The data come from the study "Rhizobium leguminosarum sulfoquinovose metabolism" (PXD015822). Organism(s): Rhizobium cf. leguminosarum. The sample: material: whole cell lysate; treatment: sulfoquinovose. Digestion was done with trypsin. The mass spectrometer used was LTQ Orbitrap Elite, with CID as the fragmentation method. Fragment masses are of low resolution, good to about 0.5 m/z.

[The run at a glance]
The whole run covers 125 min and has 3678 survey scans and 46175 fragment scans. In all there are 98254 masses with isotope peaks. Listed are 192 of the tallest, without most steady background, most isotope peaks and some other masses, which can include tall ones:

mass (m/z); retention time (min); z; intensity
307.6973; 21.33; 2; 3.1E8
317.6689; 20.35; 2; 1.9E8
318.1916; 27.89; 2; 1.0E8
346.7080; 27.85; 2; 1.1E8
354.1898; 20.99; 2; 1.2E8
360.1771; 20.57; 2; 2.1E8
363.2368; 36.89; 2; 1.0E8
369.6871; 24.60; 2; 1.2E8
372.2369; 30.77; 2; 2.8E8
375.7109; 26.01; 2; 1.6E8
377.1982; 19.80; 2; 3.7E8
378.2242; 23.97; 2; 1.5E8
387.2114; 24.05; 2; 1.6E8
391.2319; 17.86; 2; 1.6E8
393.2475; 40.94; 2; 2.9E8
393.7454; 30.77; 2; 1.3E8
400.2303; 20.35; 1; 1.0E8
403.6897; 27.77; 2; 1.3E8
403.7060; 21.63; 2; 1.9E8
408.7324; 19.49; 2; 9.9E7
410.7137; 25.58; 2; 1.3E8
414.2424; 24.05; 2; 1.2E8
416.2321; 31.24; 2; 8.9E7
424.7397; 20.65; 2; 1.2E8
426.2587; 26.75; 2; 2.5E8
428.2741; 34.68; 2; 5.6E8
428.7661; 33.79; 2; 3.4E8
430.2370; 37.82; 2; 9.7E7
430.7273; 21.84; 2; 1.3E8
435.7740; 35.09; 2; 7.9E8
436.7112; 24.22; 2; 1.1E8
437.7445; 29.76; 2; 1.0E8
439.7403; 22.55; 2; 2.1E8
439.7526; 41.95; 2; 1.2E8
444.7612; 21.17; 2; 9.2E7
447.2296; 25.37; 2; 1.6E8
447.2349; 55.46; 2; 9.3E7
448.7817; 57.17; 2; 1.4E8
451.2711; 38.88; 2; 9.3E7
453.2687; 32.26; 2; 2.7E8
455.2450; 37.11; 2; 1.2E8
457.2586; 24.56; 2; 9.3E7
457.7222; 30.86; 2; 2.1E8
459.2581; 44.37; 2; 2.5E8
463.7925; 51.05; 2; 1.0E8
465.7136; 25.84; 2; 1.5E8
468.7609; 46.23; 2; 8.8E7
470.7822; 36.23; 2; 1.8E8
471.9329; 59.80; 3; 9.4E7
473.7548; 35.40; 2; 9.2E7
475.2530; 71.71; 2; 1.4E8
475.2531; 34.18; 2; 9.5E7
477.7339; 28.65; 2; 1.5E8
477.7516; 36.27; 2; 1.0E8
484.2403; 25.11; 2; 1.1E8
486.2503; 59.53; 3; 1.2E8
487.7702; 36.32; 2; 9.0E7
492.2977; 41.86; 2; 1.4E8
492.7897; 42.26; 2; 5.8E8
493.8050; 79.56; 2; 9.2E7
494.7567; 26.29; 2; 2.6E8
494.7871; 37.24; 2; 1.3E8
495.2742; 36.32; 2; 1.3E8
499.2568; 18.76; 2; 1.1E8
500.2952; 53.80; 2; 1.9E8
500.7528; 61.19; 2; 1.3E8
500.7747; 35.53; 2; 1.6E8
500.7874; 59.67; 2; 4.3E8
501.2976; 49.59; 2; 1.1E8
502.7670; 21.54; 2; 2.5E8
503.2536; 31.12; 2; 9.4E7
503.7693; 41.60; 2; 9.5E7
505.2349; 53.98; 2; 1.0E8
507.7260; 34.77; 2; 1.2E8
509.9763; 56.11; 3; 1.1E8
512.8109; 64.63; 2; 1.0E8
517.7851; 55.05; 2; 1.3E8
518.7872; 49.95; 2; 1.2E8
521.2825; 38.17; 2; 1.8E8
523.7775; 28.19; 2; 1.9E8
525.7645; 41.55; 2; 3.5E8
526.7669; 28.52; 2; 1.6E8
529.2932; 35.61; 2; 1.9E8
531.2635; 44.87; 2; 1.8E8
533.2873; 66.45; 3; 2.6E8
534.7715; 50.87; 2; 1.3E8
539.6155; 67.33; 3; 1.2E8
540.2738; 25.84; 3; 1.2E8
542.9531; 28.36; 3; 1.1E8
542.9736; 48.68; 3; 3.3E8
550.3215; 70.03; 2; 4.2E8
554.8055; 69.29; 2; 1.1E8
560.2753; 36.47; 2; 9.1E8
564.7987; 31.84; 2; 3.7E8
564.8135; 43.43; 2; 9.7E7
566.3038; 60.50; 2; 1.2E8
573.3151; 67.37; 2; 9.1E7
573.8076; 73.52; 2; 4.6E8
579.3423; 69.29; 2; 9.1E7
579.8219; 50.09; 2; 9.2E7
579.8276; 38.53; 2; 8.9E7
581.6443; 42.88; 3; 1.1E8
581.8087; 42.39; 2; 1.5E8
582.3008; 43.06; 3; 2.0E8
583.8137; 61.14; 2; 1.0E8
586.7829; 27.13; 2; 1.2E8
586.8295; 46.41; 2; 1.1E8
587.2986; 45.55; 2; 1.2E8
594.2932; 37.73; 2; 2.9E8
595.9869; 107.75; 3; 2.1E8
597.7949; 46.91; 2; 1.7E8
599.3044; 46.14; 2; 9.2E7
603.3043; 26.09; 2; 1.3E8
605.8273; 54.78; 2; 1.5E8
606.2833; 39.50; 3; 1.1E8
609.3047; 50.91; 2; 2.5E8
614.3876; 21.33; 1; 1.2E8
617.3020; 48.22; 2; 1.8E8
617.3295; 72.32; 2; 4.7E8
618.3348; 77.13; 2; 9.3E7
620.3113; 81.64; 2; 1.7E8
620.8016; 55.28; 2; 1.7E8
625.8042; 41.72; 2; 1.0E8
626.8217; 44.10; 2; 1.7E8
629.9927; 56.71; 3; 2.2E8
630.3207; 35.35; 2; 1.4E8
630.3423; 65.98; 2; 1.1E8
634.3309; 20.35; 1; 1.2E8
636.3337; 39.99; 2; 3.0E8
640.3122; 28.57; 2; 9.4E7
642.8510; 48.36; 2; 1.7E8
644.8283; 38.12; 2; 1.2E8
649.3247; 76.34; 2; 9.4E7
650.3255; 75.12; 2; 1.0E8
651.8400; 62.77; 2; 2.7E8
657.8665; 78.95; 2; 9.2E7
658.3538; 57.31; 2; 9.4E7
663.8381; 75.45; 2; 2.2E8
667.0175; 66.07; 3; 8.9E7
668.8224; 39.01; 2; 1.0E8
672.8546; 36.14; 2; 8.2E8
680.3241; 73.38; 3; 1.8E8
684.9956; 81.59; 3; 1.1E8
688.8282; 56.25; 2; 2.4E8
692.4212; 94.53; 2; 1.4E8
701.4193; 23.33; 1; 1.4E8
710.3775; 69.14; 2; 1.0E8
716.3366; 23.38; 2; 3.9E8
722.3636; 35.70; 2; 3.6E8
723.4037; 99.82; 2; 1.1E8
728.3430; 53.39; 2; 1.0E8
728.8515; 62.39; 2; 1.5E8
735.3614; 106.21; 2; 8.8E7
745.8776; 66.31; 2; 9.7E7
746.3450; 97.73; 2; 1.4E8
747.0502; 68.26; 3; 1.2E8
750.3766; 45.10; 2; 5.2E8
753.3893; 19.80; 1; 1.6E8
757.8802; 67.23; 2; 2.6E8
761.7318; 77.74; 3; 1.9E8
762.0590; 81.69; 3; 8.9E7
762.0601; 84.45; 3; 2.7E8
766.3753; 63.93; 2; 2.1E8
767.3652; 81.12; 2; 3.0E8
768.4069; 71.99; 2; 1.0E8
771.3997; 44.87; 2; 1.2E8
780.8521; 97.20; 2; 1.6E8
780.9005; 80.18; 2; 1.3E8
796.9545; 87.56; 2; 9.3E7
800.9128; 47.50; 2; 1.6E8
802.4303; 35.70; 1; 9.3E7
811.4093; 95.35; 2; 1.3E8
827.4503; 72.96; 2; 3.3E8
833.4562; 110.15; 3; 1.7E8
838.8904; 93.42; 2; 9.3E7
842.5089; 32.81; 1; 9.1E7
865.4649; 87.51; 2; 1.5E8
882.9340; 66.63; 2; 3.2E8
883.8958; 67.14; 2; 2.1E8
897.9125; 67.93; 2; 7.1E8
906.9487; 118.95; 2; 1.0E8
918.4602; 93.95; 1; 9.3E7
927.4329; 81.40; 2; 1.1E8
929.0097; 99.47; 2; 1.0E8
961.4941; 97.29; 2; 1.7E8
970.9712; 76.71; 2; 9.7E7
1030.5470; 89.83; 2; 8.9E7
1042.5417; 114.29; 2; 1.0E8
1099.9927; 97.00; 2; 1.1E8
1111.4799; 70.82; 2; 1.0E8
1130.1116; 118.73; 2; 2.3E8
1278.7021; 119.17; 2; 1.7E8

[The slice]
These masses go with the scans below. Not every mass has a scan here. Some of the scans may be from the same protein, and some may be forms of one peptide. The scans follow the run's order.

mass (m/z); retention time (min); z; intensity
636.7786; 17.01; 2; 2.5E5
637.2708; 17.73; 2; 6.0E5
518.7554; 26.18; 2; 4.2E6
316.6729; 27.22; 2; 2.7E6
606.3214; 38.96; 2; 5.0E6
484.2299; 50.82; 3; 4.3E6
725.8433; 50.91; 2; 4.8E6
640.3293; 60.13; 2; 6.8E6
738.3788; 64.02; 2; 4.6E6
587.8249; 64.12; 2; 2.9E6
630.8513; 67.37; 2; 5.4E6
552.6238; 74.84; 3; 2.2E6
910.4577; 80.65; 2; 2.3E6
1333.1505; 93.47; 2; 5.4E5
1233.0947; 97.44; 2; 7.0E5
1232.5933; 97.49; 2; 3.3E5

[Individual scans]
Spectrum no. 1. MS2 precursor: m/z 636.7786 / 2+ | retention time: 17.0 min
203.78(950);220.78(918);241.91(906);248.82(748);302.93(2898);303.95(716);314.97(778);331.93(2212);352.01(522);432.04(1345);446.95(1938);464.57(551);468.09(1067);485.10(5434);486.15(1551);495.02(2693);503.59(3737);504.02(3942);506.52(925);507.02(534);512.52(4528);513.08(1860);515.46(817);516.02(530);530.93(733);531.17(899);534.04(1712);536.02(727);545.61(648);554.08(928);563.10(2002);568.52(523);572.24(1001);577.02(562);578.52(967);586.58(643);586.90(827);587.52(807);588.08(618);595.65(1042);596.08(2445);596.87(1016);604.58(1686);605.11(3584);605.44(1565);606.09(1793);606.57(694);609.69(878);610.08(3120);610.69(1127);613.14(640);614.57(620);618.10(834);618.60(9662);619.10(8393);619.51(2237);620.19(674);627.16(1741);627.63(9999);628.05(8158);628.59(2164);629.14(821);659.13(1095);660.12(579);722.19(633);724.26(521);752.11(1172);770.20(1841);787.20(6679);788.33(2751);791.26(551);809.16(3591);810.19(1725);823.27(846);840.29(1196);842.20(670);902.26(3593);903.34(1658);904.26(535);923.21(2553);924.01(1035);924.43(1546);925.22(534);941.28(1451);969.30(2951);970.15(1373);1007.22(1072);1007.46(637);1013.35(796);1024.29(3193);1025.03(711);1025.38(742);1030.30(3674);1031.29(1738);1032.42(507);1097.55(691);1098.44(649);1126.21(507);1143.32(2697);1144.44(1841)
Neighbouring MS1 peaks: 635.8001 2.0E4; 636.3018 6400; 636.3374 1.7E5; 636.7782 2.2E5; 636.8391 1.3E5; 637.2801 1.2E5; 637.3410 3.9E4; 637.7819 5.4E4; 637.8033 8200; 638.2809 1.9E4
Proposed peptides:
#1 FTTNGM(+15.99)ASDQGK (99%)
From: Sarcosine oxidase subunit alpha (HLI17_04525, A0A7Y2R1E5, Rhizobium laguerreae)
Assignments:
* 314.97 = y_3-NH3
* 331.93 = b_3-H2O or y_3
* 446.95 = b_4-NH3 or y_4
* 504.02 = b_5-NH3
* 512.52 = y_10 2+
* 516.02 = y_5-H2O
* 534.04 = y_5
* 563.10 = y_11 2+
* 605.11 = y_6
* 627.63 = precursor-H2O 2+
* 722.19 = b_7-NH3
* 752.11 = y_7
* 791.26 = y_8-H2O
* 809.16 = y_8
* 810.19 = y_8 iso1
* 923.21 = y_9 or b_9-H2O
* 941.28 = b_9
* 1007.22 = y_10-NH3
* 1024.29 = y_10
* 1126.21 = b_11

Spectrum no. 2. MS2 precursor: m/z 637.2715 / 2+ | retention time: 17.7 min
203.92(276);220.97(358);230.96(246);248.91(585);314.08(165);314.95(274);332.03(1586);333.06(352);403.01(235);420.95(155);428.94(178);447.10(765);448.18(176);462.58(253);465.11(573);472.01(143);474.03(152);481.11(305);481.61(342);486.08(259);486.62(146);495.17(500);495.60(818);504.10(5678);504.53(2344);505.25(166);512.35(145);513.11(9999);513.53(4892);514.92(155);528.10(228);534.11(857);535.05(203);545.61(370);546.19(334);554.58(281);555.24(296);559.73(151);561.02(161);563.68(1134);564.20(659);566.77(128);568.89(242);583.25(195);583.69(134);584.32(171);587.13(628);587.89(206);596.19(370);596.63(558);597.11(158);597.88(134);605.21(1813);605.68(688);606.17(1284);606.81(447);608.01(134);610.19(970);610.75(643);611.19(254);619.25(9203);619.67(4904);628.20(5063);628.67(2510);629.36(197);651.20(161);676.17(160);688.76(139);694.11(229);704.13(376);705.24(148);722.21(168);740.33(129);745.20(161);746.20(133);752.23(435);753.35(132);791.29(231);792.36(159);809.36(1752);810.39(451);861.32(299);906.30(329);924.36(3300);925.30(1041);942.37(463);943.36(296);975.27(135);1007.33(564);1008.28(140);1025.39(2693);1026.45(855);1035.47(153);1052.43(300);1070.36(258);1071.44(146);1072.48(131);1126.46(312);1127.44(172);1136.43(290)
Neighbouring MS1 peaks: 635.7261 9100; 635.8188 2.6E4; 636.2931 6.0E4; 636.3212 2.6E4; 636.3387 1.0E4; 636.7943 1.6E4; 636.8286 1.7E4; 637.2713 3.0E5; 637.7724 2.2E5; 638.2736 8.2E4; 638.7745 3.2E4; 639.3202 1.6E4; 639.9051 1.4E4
Compared with scan 1, the neutral mass is about 0.99 Da heavier. Recurring here: scan 1's y_5, y_6, y_7 and y_8.
Proposed peptides:
#1 FTTN(+0.98)GM(+15.99)ASDQGK (98%)
From: Sarcosine oxidase subunit alpha (HLI17_04525, A0A7Y2R1E5, Rhizobium laguerreae)
Assignments:
* 203.92 = y_2
* 220.97 = a_2
* 230.96 = b_2-H2O
* 332.03 = y_3 or b_3-H2O
* 465.11 = b_4
* 504.10 = b_5-H2O
* 513.11 = y_10 2+
* 534.11 = y_5
* 535.05 = y_5 iso1
* 563.68 = y_11 2+
* 587.13 = y_6-H2O
* 605.21 = y_6
* 628.20 = precursor-H2O 2+
* 752.23 = y_7
* 753.35 = y_7 iso1
* 791.29 = y_8-H2O
* 809.36 = y_8
* 906.30 = y_9-H2O
* 924.36 = y_9
* 942.37 = b_9
* 943.36 = b_9 iso1
* 1007.33 = y_10-H2O
* 1008.28 = y_10-H2O iso1
* 1025.39 = y_10
* 1026.45 = y_10 iso1
* 1052.43 = b_10-H2O
* 1070.36 = b_10
* 1071.44 = b_10 iso1
* 1126.46 = y_11

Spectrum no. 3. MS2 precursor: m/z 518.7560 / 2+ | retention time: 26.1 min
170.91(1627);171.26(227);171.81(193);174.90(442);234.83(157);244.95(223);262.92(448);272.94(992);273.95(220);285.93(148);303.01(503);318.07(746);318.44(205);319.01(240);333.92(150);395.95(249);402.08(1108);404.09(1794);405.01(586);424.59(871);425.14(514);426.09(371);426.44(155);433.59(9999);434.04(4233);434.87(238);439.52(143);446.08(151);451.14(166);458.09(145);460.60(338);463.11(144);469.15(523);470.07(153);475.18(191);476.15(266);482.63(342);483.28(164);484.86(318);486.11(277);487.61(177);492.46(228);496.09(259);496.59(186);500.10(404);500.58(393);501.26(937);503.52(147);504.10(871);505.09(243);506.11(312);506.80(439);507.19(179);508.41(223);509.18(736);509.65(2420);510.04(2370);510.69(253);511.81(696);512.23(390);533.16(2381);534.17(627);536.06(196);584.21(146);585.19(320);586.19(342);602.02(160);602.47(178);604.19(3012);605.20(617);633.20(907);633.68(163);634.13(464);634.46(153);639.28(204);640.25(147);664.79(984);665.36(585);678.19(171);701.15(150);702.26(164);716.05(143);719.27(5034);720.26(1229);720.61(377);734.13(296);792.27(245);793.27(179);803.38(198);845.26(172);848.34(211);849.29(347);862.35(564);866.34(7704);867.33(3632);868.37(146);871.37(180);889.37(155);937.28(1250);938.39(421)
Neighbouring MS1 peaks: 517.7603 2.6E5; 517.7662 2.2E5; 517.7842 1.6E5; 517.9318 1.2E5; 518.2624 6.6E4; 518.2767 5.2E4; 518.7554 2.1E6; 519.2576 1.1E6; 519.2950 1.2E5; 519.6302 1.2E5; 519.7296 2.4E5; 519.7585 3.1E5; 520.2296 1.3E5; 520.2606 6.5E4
Proposed peptides:
#1 VAFDAETQR (99%)
From: Sarcosine oxidase subunit alpha (HLI17_04525, A0A7Y2R1E5, Rhizobium laguerreae)
Assignments:
* 170.91 = b_2
* 303.01 = y_2
* 318.07 = b_3
* 404.09 = y_3
* 405.01 = y_3 iso1
* 424.59 = y_7-H2O 2+
* 433.59 = y_7 2+
* 469.15 = y_8 2+
* 476.15 = a_5
* 504.10 = b_5
* 505.09 = b_5 iso1
* 509.65 = precursor-H2O 2+
* 533.16 = y_4
* 534.17 = y_4 iso1
* 586.19 = y_5-H2O
* 604.19 = y_5
* 633.20 = b_6
* 719.27 = y_6
* 720.26 = y_6 iso1
* 848.34 = y_7-H2O
* 849.29 = y_7-NH3
* 862.35 = b_8
* 866.34 = y_7
* 867.33 = y_7 iso1
* 937.28 = y_8
* 938.39 = y_8 iso1

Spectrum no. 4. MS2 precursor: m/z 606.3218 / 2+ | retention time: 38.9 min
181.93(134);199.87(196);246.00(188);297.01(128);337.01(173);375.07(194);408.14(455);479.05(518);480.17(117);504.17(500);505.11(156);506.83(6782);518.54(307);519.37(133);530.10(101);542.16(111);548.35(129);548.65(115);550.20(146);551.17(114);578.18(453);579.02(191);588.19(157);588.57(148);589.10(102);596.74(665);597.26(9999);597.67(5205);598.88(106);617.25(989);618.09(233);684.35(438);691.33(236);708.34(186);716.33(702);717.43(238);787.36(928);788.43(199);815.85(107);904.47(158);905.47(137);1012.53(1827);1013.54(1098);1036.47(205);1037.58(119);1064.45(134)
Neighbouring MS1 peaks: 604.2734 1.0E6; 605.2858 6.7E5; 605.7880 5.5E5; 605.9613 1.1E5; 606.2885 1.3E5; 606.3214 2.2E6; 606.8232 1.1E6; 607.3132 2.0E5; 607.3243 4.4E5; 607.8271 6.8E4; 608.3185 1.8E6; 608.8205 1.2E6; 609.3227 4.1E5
Proposed peptides:
#1 QAPGAAVLEEAR (99%)
From: Sarcosine oxidase subunit alpha (HLI17_04525, A0A7Y2R1E5, Rhizobium laguerreae)
Assignments:
* 408.14 = b_5-NH3
* 479.05 = b_6-NH3
* 480.17 = b_6-NH3 iso1
* 504.17 = y_4
* 505.11 = y_4 iso1
* 506.83 = y_10 2+
* 578.18 = b_7-NH3
* 579.02 = b_7-NH3 iso1
* 597.26 = precursor-H2O 2+
* 617.25 = y_5
* 618.09 = y_5 iso1
* 691.33 = b_8-NH3
* 708.34 = b_8
* 716.33 = y_6
* 717.43 = y_6 iso1
* 787.36 = y_7
* 788.43 = y_7 iso1
* 1012.53 = y_10
* 1013.54 = y_10 iso1

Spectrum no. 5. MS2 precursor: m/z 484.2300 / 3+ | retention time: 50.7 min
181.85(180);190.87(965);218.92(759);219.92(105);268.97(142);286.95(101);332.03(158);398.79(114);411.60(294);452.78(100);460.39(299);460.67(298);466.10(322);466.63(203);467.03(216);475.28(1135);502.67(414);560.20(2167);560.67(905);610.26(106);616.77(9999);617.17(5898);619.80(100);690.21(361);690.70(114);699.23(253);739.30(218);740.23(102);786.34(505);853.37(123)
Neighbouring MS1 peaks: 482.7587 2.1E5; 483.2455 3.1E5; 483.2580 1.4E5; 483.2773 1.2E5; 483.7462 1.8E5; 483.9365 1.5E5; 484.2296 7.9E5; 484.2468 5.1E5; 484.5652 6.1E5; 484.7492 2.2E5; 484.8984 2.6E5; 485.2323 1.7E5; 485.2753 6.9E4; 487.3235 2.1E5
Proposed peptides:
#1 AFIDFQHDVC(+57.02)AK (90%)
From: Sarcosine oxidase subunit alpha (HLI17_04525, A0A7Y2R1E5, Rhizobium laguerreae)
Assignments:
* 190.87 = a_2
* 218.92 = b_2
* 411.60 = y_10 3+
* 460.67 = y_11 3+
* 502.67 = y_8 2+
* 560.20 = y_9 2+
* 616.77 = y_10 2+
* 690.21 = y_11 2+

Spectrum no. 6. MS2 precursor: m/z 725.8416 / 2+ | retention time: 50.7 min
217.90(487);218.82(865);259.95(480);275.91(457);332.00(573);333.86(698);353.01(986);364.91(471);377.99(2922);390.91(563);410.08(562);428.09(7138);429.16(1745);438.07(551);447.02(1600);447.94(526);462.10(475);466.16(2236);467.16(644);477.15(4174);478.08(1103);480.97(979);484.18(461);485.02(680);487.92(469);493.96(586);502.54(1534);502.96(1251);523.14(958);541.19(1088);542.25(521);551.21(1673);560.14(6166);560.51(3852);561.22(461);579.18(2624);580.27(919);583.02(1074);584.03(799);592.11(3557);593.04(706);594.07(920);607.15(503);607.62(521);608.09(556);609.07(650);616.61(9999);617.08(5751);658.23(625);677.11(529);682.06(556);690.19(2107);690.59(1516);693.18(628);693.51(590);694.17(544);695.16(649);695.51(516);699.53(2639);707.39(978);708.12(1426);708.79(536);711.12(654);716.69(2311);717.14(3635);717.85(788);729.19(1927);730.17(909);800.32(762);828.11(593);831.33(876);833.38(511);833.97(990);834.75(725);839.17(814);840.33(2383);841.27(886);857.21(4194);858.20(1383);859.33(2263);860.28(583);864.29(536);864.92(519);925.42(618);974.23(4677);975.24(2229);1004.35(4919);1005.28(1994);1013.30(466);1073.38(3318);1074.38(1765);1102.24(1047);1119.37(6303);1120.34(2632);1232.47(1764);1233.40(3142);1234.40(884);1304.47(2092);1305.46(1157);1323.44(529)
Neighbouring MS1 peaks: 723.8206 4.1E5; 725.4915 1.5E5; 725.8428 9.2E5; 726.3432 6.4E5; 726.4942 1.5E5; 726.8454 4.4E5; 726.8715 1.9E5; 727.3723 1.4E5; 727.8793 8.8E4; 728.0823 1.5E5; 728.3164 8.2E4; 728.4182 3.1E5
The same neutral mass as scan 5, at another charge and at about the same time. Recurring here: scan 5's y_8 2+, y_9 2+, y_10 2+ and y_11 2+.
Proposed peptides:
#1 AFIDFQHDVC(+57.02)AK (99%)
From: Sarcosine oxidase subunit alpha (HLI17_04525, A0A7Y2R1E5, Rhizobium laguerreae)
Assignments:
* 217.90 = y_2
* 332.00 = b_3
* 377.99 = y_3
* 447.02 = b_4
* 447.94 = b_4 iso1
* 477.15 = y_4
* 478.08 = y_4 iso1
* 502.54 = y_8 2+
* 560.14 = y_9 2+
* 592.11 = y_5
* 593.04 = y_5 iso1
* 594.07 = b_5
* 616.61 = y_10 2+
* 690.19 = y_11 2+
* 711.12 = y_6-H2O
* 717.14 = precursor-H2O 2+
* 729.19 = y_6
* 730.17 = y_6 iso1
* 831.33 = a_7
* 857.21 = y_7
* 858.20 = y_7 iso1
* 859.33 = b_7
* 860.28 = b_7 iso1
* 974.23 = b_8
* 975.24 = b_8 iso1
* 1004.35 = y_8
* 1005.28 = y_8 iso1
* 1073.38 = b_9
* 1074.38 = b_9 iso1
* 1119.37 = y_9
* 1120.34 = y_9 iso1
* 1232.47 = y_10
* 1233.40 = b_10
* 1234.40 = b_10 iso1
* 1304.47 = b_11
* 1305.46 = b_11 iso1

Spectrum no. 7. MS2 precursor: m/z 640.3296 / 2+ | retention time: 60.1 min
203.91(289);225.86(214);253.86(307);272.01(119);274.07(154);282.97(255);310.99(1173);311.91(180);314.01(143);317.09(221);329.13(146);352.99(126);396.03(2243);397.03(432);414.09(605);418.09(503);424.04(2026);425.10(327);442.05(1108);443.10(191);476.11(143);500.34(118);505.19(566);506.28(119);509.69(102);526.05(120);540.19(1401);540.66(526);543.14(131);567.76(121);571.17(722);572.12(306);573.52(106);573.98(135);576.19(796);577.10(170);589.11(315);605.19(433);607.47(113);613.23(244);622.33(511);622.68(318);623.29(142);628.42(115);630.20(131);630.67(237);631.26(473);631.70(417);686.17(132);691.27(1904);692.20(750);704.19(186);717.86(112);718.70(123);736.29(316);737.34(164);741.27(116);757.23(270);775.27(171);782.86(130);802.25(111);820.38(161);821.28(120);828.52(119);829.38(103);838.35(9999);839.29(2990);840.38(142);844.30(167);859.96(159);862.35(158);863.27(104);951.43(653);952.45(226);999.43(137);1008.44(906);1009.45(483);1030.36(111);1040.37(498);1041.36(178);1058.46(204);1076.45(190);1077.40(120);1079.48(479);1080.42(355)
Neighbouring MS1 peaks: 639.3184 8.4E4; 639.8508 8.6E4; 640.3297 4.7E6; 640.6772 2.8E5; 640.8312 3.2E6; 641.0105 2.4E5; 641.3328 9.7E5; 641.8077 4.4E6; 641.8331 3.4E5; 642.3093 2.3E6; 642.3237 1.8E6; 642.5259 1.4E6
Proposed peptides:
#1 EAAGIFDASTLGK (99%)
From: Sarcosine oxidase subunit alpha (HLI17_04525, A0A7Y2R1E5, Rhizobium laguerreae)
Assignments:
* 203.91 = y_2
* 310.99 = b_4-H2O
* 317.09 = y_3
* 414.09 = a_5
* 418.09 = y_4
* 424.04 = b_5-H2O
* 442.05 = b_5
* 443.10 = b_5 iso1
* 505.19 = y_5
* 506.28 = y_5 iso1
* 540.19 = y_11 2+
* 571.17 = b_6-H2O
* 572.12 = b_6-H2O iso1
* 589.11 = b_6
* 631.26 = precursor-H2O 2+
* 691.27 = y_7
* 692.20 = y_7 iso1
* 757.23 = b_8-H2O
* 838.35 = y_8
* 839.29 = y_8 iso1
* 951.43 = y_9
* 952.45 = y_9 iso1
* 1008.44 = y_10
* 1009.45 = y_10 iso1
* 1058.46 = b_11-H2O
* 1079.48 = y_11
* 1080.42 = y_11 iso1

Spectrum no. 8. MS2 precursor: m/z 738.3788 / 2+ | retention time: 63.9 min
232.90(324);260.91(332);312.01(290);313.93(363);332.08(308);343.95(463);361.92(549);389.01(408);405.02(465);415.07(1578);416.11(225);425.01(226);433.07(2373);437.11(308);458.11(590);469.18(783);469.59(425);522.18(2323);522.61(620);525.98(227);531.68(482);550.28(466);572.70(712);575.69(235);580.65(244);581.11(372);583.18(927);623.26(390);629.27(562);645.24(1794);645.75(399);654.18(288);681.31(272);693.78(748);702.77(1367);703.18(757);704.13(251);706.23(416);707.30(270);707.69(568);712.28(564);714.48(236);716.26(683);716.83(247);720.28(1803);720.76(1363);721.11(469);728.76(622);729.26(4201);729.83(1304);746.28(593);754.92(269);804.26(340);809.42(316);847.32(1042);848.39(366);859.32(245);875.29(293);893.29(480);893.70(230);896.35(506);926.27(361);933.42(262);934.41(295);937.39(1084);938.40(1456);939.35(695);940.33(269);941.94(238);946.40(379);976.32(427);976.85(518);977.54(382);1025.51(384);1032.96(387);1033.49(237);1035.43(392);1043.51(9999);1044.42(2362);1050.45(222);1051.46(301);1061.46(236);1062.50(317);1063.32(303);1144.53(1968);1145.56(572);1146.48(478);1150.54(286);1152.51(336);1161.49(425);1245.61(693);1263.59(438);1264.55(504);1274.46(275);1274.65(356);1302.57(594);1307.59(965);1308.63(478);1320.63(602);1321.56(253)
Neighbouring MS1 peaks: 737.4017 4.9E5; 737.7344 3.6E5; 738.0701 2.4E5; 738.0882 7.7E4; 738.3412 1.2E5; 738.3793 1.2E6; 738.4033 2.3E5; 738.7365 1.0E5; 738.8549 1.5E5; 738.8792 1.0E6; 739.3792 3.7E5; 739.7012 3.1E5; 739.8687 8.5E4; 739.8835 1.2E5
Proposed peptides:
#1 APYTPVTYGTLVGH (99%)
From: Sarcosine oxidase subunit alpha (HLI17_04525, A0A7Y2R1E5, Rhizobium laguerreae)
Assignments:
* 312.01 = y_3
* 332.08 = b_3
* 415.07 = b_4-H2O
* 433.07 = b_4
* 522.18 = y_10 2+
* 583.18 = y_6
* 629.27 = b_6
* 645.24 = y_12-H2O 2+
* 702.77 = y_13 2+
* 712.28 = b_7-H2O
* 729.26 = precursor-H2O 2+
* 746.28 = y_7
* 847.32 = y_8
* 848.39 = y_8 iso1
* 875.29 = b_8-H2O
* 893.29 = b_8
* 946.40 = y_9
* 1025.51 = y_10-H2O
* 1033.49 = b_10-H2O
* 1043.51 = y_10
* 1044.42 = y_10 iso1
* 1051.46 = b_10
* 1144.53 = y_11
* 1145.56 = y_11 iso1
* 1245.61 = b_12-H2O
* 1263.59 = b_12
* 1302.57 = b_13-H2O
* 1307.59 = y_12
* 1308.63 = y_12 iso1
* 1320.63 = b_13
* 1321.56 = b_13 iso1

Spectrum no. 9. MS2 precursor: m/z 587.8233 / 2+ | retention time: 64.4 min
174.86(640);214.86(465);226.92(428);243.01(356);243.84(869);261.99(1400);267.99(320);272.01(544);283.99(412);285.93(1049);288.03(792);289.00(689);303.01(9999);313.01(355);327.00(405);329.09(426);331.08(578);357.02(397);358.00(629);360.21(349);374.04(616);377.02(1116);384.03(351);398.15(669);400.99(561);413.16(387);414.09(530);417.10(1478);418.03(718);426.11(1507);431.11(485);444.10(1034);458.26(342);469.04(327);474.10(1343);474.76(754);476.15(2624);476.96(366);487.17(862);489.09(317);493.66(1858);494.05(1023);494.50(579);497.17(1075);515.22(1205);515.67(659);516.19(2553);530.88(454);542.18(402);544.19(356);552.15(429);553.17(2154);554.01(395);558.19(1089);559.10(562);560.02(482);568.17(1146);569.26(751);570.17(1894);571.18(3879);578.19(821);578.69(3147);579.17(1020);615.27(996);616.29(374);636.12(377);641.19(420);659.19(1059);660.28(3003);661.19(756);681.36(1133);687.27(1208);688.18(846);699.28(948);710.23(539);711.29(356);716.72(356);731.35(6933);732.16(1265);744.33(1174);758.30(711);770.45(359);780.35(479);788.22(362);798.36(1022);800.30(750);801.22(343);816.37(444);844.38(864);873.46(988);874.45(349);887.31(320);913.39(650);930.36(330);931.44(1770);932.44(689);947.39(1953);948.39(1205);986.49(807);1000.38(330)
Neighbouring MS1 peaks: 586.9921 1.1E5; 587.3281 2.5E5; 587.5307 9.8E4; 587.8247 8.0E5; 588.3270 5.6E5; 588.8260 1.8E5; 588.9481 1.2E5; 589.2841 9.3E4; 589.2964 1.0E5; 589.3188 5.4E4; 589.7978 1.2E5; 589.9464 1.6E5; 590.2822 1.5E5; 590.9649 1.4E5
Proposed peptides:
#1 SGVSIAAIVDSR (99%)
From: Sarcosine oxidase subunit alpha (HLI17_04525, A0A7Y2R1E5, Rhizobium laguerreae)
Assignments:
* 261.99 = y_2
* 303.01 = a_4
* 313.01 = b_4-H2O
* 331.08 = b_4
* 377.02 = y_3
* 426.11 = b_5-H2O
* 444.10 = b_5
* 476.15 = y_4
* 476.96 = y_4 iso1
* 487.17 = a_6
* 497.17 = b_6-H2O
* 515.22 = b_6
* 568.17 = b_7-H2O
* 578.69 = precursor-H2O 2+
* 660.28 = y_6
* 661.19 = y_6 iso1
* 681.36 = b_8-H2O
* 699.28 = b_8
* 731.35 = y_7
* 732.16 = y_7 iso1
* 780.35 = b_9-H2O
* 798.36 = b_9
* 844.38 = y_8
* 931.44 = y_9
* 932.44 = y_9 iso1
* 1000.38 = b_11

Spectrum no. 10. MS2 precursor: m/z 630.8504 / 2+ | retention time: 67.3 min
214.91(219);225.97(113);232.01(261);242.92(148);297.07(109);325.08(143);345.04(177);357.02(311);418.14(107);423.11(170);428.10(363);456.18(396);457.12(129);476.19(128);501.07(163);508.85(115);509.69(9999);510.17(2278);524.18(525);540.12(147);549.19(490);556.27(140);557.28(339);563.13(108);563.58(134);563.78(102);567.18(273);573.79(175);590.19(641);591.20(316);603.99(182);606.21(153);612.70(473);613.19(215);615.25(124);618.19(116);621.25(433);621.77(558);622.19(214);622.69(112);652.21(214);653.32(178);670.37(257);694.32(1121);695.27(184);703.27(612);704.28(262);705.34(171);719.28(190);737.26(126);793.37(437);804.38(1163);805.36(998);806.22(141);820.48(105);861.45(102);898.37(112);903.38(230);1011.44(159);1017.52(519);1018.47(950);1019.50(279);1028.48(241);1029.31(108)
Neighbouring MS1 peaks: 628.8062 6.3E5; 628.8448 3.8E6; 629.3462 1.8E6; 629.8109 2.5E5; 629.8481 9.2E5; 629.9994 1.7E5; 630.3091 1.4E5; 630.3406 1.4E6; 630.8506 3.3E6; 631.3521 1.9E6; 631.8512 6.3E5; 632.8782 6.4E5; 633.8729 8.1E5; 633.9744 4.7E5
Proposed peptides:
#1 EIPQVGLTTFR (99%)
From: Sarcosine oxidase subunit alpha (HLI17_04525, A0A7Y2R1E5, Rhizobium laguerreae)
Assignments:
* 509.69 = y_9 2+
* 524.18 = y_4
* 549.19 = b_5-H2O
* 557.28 = y_10-H2O 2+
* 567.18 = b_5
* 621.77 = precursor-H2O 2+
* 694.32 = y_6
* 695.27 = y_6 iso1
* 793.37 = y_7
* 903.38 = y_8-H2O
* 1018.47 = y_9
* 1019.50 = y_9 iso1

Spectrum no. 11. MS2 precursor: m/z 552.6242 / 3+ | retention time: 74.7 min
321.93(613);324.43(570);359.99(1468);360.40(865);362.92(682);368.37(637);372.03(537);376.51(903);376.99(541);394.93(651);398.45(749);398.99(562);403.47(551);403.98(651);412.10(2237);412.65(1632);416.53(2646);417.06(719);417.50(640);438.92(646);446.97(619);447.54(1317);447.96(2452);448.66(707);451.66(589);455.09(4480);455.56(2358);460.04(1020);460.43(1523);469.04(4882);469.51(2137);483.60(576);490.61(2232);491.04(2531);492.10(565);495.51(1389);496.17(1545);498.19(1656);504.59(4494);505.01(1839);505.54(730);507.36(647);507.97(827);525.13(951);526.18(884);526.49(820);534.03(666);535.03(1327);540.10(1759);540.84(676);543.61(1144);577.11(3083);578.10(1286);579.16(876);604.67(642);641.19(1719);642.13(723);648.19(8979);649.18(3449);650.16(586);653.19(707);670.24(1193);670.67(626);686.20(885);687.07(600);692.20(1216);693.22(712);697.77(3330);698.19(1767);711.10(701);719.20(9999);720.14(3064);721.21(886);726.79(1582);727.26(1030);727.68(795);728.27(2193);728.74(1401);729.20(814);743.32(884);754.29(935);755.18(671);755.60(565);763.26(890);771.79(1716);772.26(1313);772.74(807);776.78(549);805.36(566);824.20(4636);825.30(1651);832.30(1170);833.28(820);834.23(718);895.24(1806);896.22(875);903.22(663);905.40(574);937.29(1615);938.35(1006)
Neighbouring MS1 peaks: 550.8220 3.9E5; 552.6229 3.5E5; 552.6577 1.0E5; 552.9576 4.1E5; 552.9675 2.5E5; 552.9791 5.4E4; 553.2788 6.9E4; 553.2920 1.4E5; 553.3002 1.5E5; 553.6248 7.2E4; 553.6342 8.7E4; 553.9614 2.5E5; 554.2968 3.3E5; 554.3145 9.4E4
Proposed peptides:
#1 LSNMHGLAIAAEMLGK (99%)
From: Sarcosine oxidase subunit alpha (HLI17_04525, A0A7Y2R1E5, Rhizobium laguerreae)
Assignments:
* 412.65 = b_8 2+
* 416.53 = y_8 2+
* 447.96 = y_4 or y_13 3+
* 469.04 = b_9 2+
* 504.59 = b_10 2+
* 540.10 = b_11 2+
* 577.11 = y_5
* 578.10 = y_5 iso1
* 604.67 = b_12 2+
* 648.19 = y_6
* 649.18 = y_6 iso1
* 670.24 = b_13 2+
* 719.20 = y_7
* 720.14 = y_7 iso1
* 726.79 = b_14 2+
* 728.27 = y_14 2+
* 771.79 = y_15 2+
* 824.20 = b_8
* 825.30 = b_8 iso1
* 832.30 = y_8
* 937.29 = b_9
* 938.35 = b_9 iso1

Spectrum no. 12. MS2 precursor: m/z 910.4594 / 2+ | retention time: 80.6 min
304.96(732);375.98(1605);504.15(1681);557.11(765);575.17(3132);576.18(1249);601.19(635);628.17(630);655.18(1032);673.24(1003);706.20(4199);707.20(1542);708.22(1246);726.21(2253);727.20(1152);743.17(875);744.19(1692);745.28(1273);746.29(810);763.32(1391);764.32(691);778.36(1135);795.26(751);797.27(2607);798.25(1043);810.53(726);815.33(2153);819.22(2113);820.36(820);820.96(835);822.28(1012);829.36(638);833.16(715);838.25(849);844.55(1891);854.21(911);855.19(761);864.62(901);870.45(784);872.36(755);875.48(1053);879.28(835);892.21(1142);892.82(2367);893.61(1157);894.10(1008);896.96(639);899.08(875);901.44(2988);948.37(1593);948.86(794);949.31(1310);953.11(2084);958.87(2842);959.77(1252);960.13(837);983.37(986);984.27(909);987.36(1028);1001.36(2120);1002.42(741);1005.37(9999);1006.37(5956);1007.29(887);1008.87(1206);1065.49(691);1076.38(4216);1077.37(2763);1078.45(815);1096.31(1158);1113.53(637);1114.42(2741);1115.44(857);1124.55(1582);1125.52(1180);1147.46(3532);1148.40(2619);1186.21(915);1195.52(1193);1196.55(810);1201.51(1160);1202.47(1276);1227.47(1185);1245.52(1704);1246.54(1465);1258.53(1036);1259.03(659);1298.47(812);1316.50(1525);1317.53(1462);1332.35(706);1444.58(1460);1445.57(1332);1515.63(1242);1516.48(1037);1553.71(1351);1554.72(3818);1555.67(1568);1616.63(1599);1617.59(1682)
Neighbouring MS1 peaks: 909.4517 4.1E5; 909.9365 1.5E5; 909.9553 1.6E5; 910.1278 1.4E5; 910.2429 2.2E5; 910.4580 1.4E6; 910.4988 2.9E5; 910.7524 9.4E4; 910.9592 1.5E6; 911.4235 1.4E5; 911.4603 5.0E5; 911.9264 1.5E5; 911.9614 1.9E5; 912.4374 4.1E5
Proposed peptides:
#1 TIEESLAAGELMAQATGK (99%)
From: Sarcosine oxidase subunit alpha (HLI17_04525, A0A7Y2R1E5, Rhizobium laguerreae)
Assignments:
* 304.96 = y_3
* 375.98 = y_4
* 504.15 = y_5
* 557.11 = y_6-H2O
* 575.17 = y_6
* 576.18 = y_6 iso1
* 655.18 = b_6-H2O
* 673.24 = b_6
* 706.20 = y_7
* 707.20 = y_7 iso1
* 726.21 = b_7-H2O
* 727.20 = b_7-H2O iso1
* 744.19 = b_7
* 797.27 = b_8-H2O
* 798.25 = b_8-H2O iso1
* 815.33 = b_8
* 819.22 = y_8
* 820.36 = y_8 iso1
* 854.21 = b_9-H2O
* 872.36 = b_9
* 901.44 = precursor-H2O 2+
* 948.37 = y_9
* 983.37 = b_10-H2O
* 987.36 = y_10-H2O
* 1001.36 = b_10
* 1002.42 = b_10 iso1
* 1005.37 = y_10
* 1006.37 = y_10 iso1
* 1076.38 = y_11
* 1077.37 = y_11 iso1
* 1114.42 = b_11
* 1115.44 = b_11 iso1
* 1147.46 = y_12
* 1148.40 = y_12 iso1
* 1227.47 = b_12-H2O
* 1245.52 = b_12
* 1246.54 = b_12 iso1
* 1298.47 = b_13-H2O
* 1316.50 = b_13
* 1317.53 = b_13 iso1
* 1444.58 = b_14
* 1445.57 = b_14 iso1
* 1515.63 = b_15
* 1516.48 = b_15 iso1
* 1616.63 = b_16
* 1617.59 = b_16 iso1

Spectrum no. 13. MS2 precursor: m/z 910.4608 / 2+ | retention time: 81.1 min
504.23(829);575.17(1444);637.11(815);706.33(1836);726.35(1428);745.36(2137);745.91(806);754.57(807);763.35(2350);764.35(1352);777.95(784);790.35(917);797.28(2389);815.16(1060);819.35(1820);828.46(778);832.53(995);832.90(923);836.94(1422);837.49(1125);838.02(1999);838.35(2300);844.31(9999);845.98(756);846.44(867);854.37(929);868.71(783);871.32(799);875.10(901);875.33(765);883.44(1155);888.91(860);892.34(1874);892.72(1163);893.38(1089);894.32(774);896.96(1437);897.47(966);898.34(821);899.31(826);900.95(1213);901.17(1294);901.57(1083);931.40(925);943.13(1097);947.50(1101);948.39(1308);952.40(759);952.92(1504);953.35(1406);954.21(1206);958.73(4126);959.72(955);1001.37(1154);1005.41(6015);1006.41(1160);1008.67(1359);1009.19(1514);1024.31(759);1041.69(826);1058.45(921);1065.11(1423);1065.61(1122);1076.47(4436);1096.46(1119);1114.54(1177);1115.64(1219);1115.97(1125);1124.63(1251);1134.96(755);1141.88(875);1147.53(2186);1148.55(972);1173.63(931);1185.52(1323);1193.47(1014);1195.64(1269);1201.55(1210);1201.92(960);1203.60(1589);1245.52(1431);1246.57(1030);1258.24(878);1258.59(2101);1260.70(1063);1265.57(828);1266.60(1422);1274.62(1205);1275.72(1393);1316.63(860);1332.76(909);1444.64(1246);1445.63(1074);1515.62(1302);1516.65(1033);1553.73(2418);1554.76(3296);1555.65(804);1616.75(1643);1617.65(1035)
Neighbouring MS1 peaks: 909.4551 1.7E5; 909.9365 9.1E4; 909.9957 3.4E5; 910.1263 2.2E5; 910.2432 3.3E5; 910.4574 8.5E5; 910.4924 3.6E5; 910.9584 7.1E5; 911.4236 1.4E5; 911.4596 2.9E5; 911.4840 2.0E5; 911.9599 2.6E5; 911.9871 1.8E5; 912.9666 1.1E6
Same precursor as scan 12. Recurring here: scan 12's y_5, y_6, y_7, y_8, y_9, y_10, y_11 and y_12.
Proposed peptides:
#1 TIEESLAAGELMAQATGK (99%)
From: Sarcosine oxidase subunit alpha (HLI17_04525, A0A7Y2R1E5, Rhizobium laguerreae)
Assignments:
* 504.23 = y_5
* 575.17 = y_6
* 706.33 = y_7
* 726.35 = b_7-H2O
* 797.28 = b_8-H2O
* 819.35 = y_8
* 854.37 = b_9-H2O
* 901.57 = precursor-H2O 2+
* 931.40 = y_9-NH3
* 948.39 = y_9
* 1001.37 = b_10
* 1005.41 = y_10
* 1006.41 = y_10 iso1
* 1058.45 = y_11-H2O
* 1076.47 = y_11
* 1096.46 = b_11-H2O
* 1114.54 = b_11
* 1147.53 = y_12
* 1148.55 = y_12 iso1
* 1245.52 = b_12
* 1246.57 = b_12 iso1
* 1260.70 = y_13
* 1316.63 = b_13
* 1444.64 = b_14
* 1445.63 = b_14 iso1
* 1515.62 = b_15
* 1516.65 = b_15 iso1
* 1616.75 = b_16
* 1617.65 = b_16 iso1

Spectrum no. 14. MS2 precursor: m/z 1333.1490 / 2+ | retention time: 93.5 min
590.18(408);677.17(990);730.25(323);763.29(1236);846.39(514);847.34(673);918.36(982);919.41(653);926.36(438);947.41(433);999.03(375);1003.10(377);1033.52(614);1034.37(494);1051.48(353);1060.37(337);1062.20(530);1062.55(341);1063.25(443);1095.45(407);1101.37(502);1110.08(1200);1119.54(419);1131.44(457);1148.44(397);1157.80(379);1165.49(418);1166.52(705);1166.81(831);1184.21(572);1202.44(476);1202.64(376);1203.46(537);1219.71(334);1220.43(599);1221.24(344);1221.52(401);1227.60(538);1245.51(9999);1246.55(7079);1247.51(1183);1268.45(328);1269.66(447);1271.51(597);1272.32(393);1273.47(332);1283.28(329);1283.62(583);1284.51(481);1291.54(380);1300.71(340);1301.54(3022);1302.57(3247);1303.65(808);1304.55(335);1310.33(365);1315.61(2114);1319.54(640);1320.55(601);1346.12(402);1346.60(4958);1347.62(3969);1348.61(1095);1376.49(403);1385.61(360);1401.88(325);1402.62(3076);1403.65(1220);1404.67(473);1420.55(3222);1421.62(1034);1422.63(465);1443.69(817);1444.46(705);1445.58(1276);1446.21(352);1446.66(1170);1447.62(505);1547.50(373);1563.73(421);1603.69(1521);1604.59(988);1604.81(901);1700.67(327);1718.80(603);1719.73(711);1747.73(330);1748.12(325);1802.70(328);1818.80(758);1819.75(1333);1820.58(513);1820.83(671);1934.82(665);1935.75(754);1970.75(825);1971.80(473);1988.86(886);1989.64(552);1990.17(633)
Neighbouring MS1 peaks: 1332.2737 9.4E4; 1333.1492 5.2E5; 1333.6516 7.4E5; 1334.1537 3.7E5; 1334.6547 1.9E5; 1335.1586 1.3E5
Proposed peptides:
#1 GYIIVGQDTDGTVTPDDAGLSWAVSK (99%)
From: Sarcosine oxidase subunit alpha (HLI17_04525, A0A7Y2R1E5, Rhizobium laguerreae)
Assignments:
* 590.18 = y_5
* 677.17 = y_6
* 846.39 = b_8
* 847.34 = y_8
* 918.36 = y_9
* 947.41 = b_9
* 1033.52 = y_10
* 1060.37 = y_21 2+
* 1062.55 = b_10
* 1101.37 = b_11-H2O
* 1110.08 = y_22 2+
* 1119.54 = b_11
* 1131.44 = y_11-NH3
* 1148.44 = y_11
* 1166.81 = y_23 2+
* 1202.44 = b_12-H2O
* 1203.46 = b_12-NH3
* 1220.43 = b_12
* 1221.24 = b_12 iso1
* 1245.51 = y_12
* 1246.55 = y_12 iso1
* 1291.54 = a_13
* 1301.54 = b_13-H2O
* 1302.57 = b_13-NH3
* 1303.65 = b_13-NH3 iso1
* 1319.54 = b_13
* 1320.55 = b_13 iso1
* 1346.60 = y_13
* 1347.62 = y_13 iso1
* 1402.62 = b_14-H2O
* 1403.65 = b_14-H2O iso1
* 1420.55 = b_14
* 1421.62 = b_14 iso1
* 1445.58 = y_14
* 1603.69 = y_16
* 1604.59 = y_16 iso1
* 1700.67 = y_17-H2O
* 1718.80 = y_17
* 1719.73 = a_17
* 1747.73 = b_17
* 1802.70 = y_18-NH3
* 1818.80 = b_18
* 1819.75 = y_18
* 1820.58 = y_18 iso1
* 1934.82 = y_19
* 1935.75 = y_19 iso1
* 1970.75 = b_20-H2O
* 1988.86 = b_20

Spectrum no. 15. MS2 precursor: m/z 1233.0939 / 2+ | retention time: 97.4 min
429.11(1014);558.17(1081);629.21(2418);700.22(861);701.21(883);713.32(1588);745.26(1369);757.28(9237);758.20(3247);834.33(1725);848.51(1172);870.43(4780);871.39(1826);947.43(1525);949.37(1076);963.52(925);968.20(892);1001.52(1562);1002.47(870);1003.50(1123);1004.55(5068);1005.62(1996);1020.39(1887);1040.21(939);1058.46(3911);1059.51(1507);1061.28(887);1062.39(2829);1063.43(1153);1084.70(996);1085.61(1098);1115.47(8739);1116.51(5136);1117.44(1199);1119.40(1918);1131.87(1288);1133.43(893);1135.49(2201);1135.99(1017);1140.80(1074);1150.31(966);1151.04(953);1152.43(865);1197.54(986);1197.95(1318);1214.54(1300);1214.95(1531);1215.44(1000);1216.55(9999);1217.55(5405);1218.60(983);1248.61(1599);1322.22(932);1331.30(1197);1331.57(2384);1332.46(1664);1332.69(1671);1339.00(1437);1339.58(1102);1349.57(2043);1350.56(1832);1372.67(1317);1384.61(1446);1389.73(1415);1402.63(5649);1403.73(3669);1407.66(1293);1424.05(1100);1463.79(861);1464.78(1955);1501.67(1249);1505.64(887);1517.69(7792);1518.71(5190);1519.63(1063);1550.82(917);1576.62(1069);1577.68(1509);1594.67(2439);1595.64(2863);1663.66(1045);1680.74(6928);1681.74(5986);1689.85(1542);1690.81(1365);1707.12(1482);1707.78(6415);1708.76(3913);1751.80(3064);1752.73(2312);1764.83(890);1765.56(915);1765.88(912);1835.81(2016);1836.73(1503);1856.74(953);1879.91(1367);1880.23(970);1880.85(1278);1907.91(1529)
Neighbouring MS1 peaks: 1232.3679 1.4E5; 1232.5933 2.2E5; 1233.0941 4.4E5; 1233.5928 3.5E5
Proposed peptides:
#1 IAISAEQAYDWTGGMIGAAEGAGPK picked at isotope +1 (99%)
From: Sarcosine oxidase subunit alpha (HLI17_04525, A0A7Y2R1E5, Rhizobium laguerreae)
Assignments:
* 429.11 = y_5
* 558.17 = y_6
* 629.21 = y_7
* 700.22 = y_8
* 713.32 = b_7
* 757.28 = y_9
* 758.20 = y_9 iso1
* 870.43 = y_10
* 871.39 = y_10 iso1
* 947.43 = b_9
* 1001.52 = y_11
* 1002.47 = y_11 iso1
* 1058.46 = y_12
* 1059.51 = y_12 iso1
* 1062.39 = b_10
* 1063.43 = b_10 iso1
* 1115.47 = y_13
* 1116.51 = y_13 iso1
* 1216.55 = y_14
* 1217.55 = y_14 iso1
* 1248.61 = b_11
* 1331.57 = b_12-H2O
* 1332.46 = b_12-H2O iso1
* 1349.57 = b_12
* 1350.56 = b_12 iso1
* 1384.61 = y_15-H2O
* 1402.63 = y_15
* 1403.73 = y_15 iso1
* 1517.69 = y_16
* 1518.71 = y_16 iso1
* 1576.62 = b_15-H2O
* 1577.68 = b_15-NH3
* 1594.67 = b_15
* 1595.64 = b_15 iso1
* 1663.66 = y_17-NH3
* 1680.74 = y_17
* 1681.74 = y_17 iso1
* 1689.85 = b_16-H2O
* 1690.81 = b_16-H2O iso1
* 1707.78 = b_16
* 1708.76 = b_16 iso1
* 1751.80 = y_18
* 1752.73 = y_18 iso1
* 1764.83 = b_17
* 1835.81 = b_18
* 1836.73 = b_18 iso1
* 1879.91 = y_19

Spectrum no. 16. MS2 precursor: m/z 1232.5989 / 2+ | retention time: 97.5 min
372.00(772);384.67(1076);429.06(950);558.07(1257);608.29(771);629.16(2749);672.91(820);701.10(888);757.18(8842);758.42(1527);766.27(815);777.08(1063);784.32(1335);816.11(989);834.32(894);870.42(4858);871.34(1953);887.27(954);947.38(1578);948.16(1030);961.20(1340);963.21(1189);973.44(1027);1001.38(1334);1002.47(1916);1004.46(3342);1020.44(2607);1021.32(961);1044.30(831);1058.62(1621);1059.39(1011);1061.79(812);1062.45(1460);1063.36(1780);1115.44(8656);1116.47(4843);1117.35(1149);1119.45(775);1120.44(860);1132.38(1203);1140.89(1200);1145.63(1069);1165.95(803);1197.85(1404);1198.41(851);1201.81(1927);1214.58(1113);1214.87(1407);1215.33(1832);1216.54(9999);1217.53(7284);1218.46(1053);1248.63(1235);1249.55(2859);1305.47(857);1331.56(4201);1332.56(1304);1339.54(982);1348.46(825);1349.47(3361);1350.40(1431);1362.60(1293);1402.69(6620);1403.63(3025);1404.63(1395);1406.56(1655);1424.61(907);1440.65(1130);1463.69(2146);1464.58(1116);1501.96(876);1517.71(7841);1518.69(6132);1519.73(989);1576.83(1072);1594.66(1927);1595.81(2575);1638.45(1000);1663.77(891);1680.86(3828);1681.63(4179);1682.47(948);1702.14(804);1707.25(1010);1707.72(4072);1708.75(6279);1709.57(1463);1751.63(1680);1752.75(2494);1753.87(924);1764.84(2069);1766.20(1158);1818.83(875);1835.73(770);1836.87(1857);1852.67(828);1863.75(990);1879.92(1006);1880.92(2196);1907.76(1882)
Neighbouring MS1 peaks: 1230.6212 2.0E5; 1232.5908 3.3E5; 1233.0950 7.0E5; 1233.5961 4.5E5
Proposed peptides:
#1 IAISAEQAYDWTGGMIGAAEGAGPK (99%)
From: Sarcosine oxidase subunit alpha (HLI17_04525, A0A7Y2R1E5, Rhizobium laguerreae)
Assignments:
* 372.00 = y_4
* 429.06 = y_5
* 629.16 = y_7
* 757.18 = y_9
* 766.27 = b_8-H2O
* 784.32 = b_8
* 870.42 = y_10
* 871.34 = y_10 iso1
* 947.38 = b_9
* 1001.38 = y_11
* 1044.30 = b_10-H2O
* 1058.62 = y_12
* 1062.45 = b_10
* 1115.44 = y_13
* 1116.47 = y_13 iso1
* 1216.54 = y_14
* 1217.53 = y_14 iso1
* 1248.63 = b_11
* 1331.56 = b_12-H2O
* 1349.47 = b_12
* 1350.40 = b_12 iso1
* 1402.69 = y_15
* 1403.63 = y_15 iso1
* 1406.56 = b_13
* 1463.69 = b_14
* 1464.58 = b_14 iso1
* 1517.71 = y_16
* 1518.69 = y_16 iso1
* 1594.66 = b_15
* 1680.86 = y_17
* 1707.72 = b_16
* 1751.63 = y_18
* 1764.84 = b_17
* 1818.83 = b_18-NH3
* 1835.73 = b_18
* 1879.92 = y_19

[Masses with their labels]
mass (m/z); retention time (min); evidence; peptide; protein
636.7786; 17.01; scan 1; FTTNGM(+15.99)ASDQGK; Sarcosine oxidase subunit alpha (A0A7Y2R1E5)
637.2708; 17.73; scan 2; FTTN(+0.98)GM(+15.99)ASDQGK; Sarcosine oxidase subunit alpha (A0A7Y2R1E5)
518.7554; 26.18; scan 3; VAFDAETQR; Sarcosine oxidase subunit alpha (A0A7Y2R1E5)
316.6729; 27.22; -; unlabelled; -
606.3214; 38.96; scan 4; QAPGAAVLEEAR; Sarcosine oxidase subunit alpha (A0A7Y2R1E5)
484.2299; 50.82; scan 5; AFIDFQHDVC(+57.02)AK; Sarcosine oxidase subunit alpha (A0A7Y2R1E5)
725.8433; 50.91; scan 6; AFIDFQHDVC(+57.02)AK; Sarcosine oxidase subunit alpha (A0A7Y2R1E5)
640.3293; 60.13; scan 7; EAAGIFDASTLGK; Sarcosine oxidase subunit alpha (A0A7Y2R1E5)
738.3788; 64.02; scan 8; APYTPVTYGTLVGH; Sarcosine oxidase subunit alpha (A0A7Y2R1E5)
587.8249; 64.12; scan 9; SGVSIAAIVDSR; Sarcosine oxidase subunit alpha (A0A7Y2R1E5)
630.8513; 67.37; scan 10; EIPQVGLTTFR; Sarcosine oxidase subunit alpha (A0A7Y2R1E5)
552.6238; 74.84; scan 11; LSNMHGLAIAAEMLGK; Sarcosine oxidase subunit alpha (A0A7Y2R1E5)
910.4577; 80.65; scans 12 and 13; TIEESLAAGELMAQATGK; Sarcosine oxidase subunit alpha (A0A7Y2R1E5)
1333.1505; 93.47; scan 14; GYIIVGQDTDGTVTPDDAGLSWAVSK; Sarcosine oxidase subunit alpha (A0A7Y2R1E5)
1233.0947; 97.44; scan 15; IAISAEQAYDWTGGMIGAAEGAGPK picked at isotope +1; Sarcosine oxidase subunit alpha (A0A7Y2R1E5)
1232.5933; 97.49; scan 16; IAISAEQAYDWTGGMIGAAEGAGPK; Sarcosine oxidase subunit alpha (A0A7Y2R1E5)

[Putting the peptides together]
- Scans 1, 2, 3, 4, 5, 6, 7, 8, 9, 10, 11, 12, 13, 14, 15 and 16: 12 peptides of Sarcosine oxidase subunit alpha (HLI17_04525, A0A7Y2R1E5, Rhizobium laguerreae). These scans cover residues 347-370, 432-440, 465-482, 488-512, 517-528, 547-599, 656-668 and 857-882 of its 997 residues.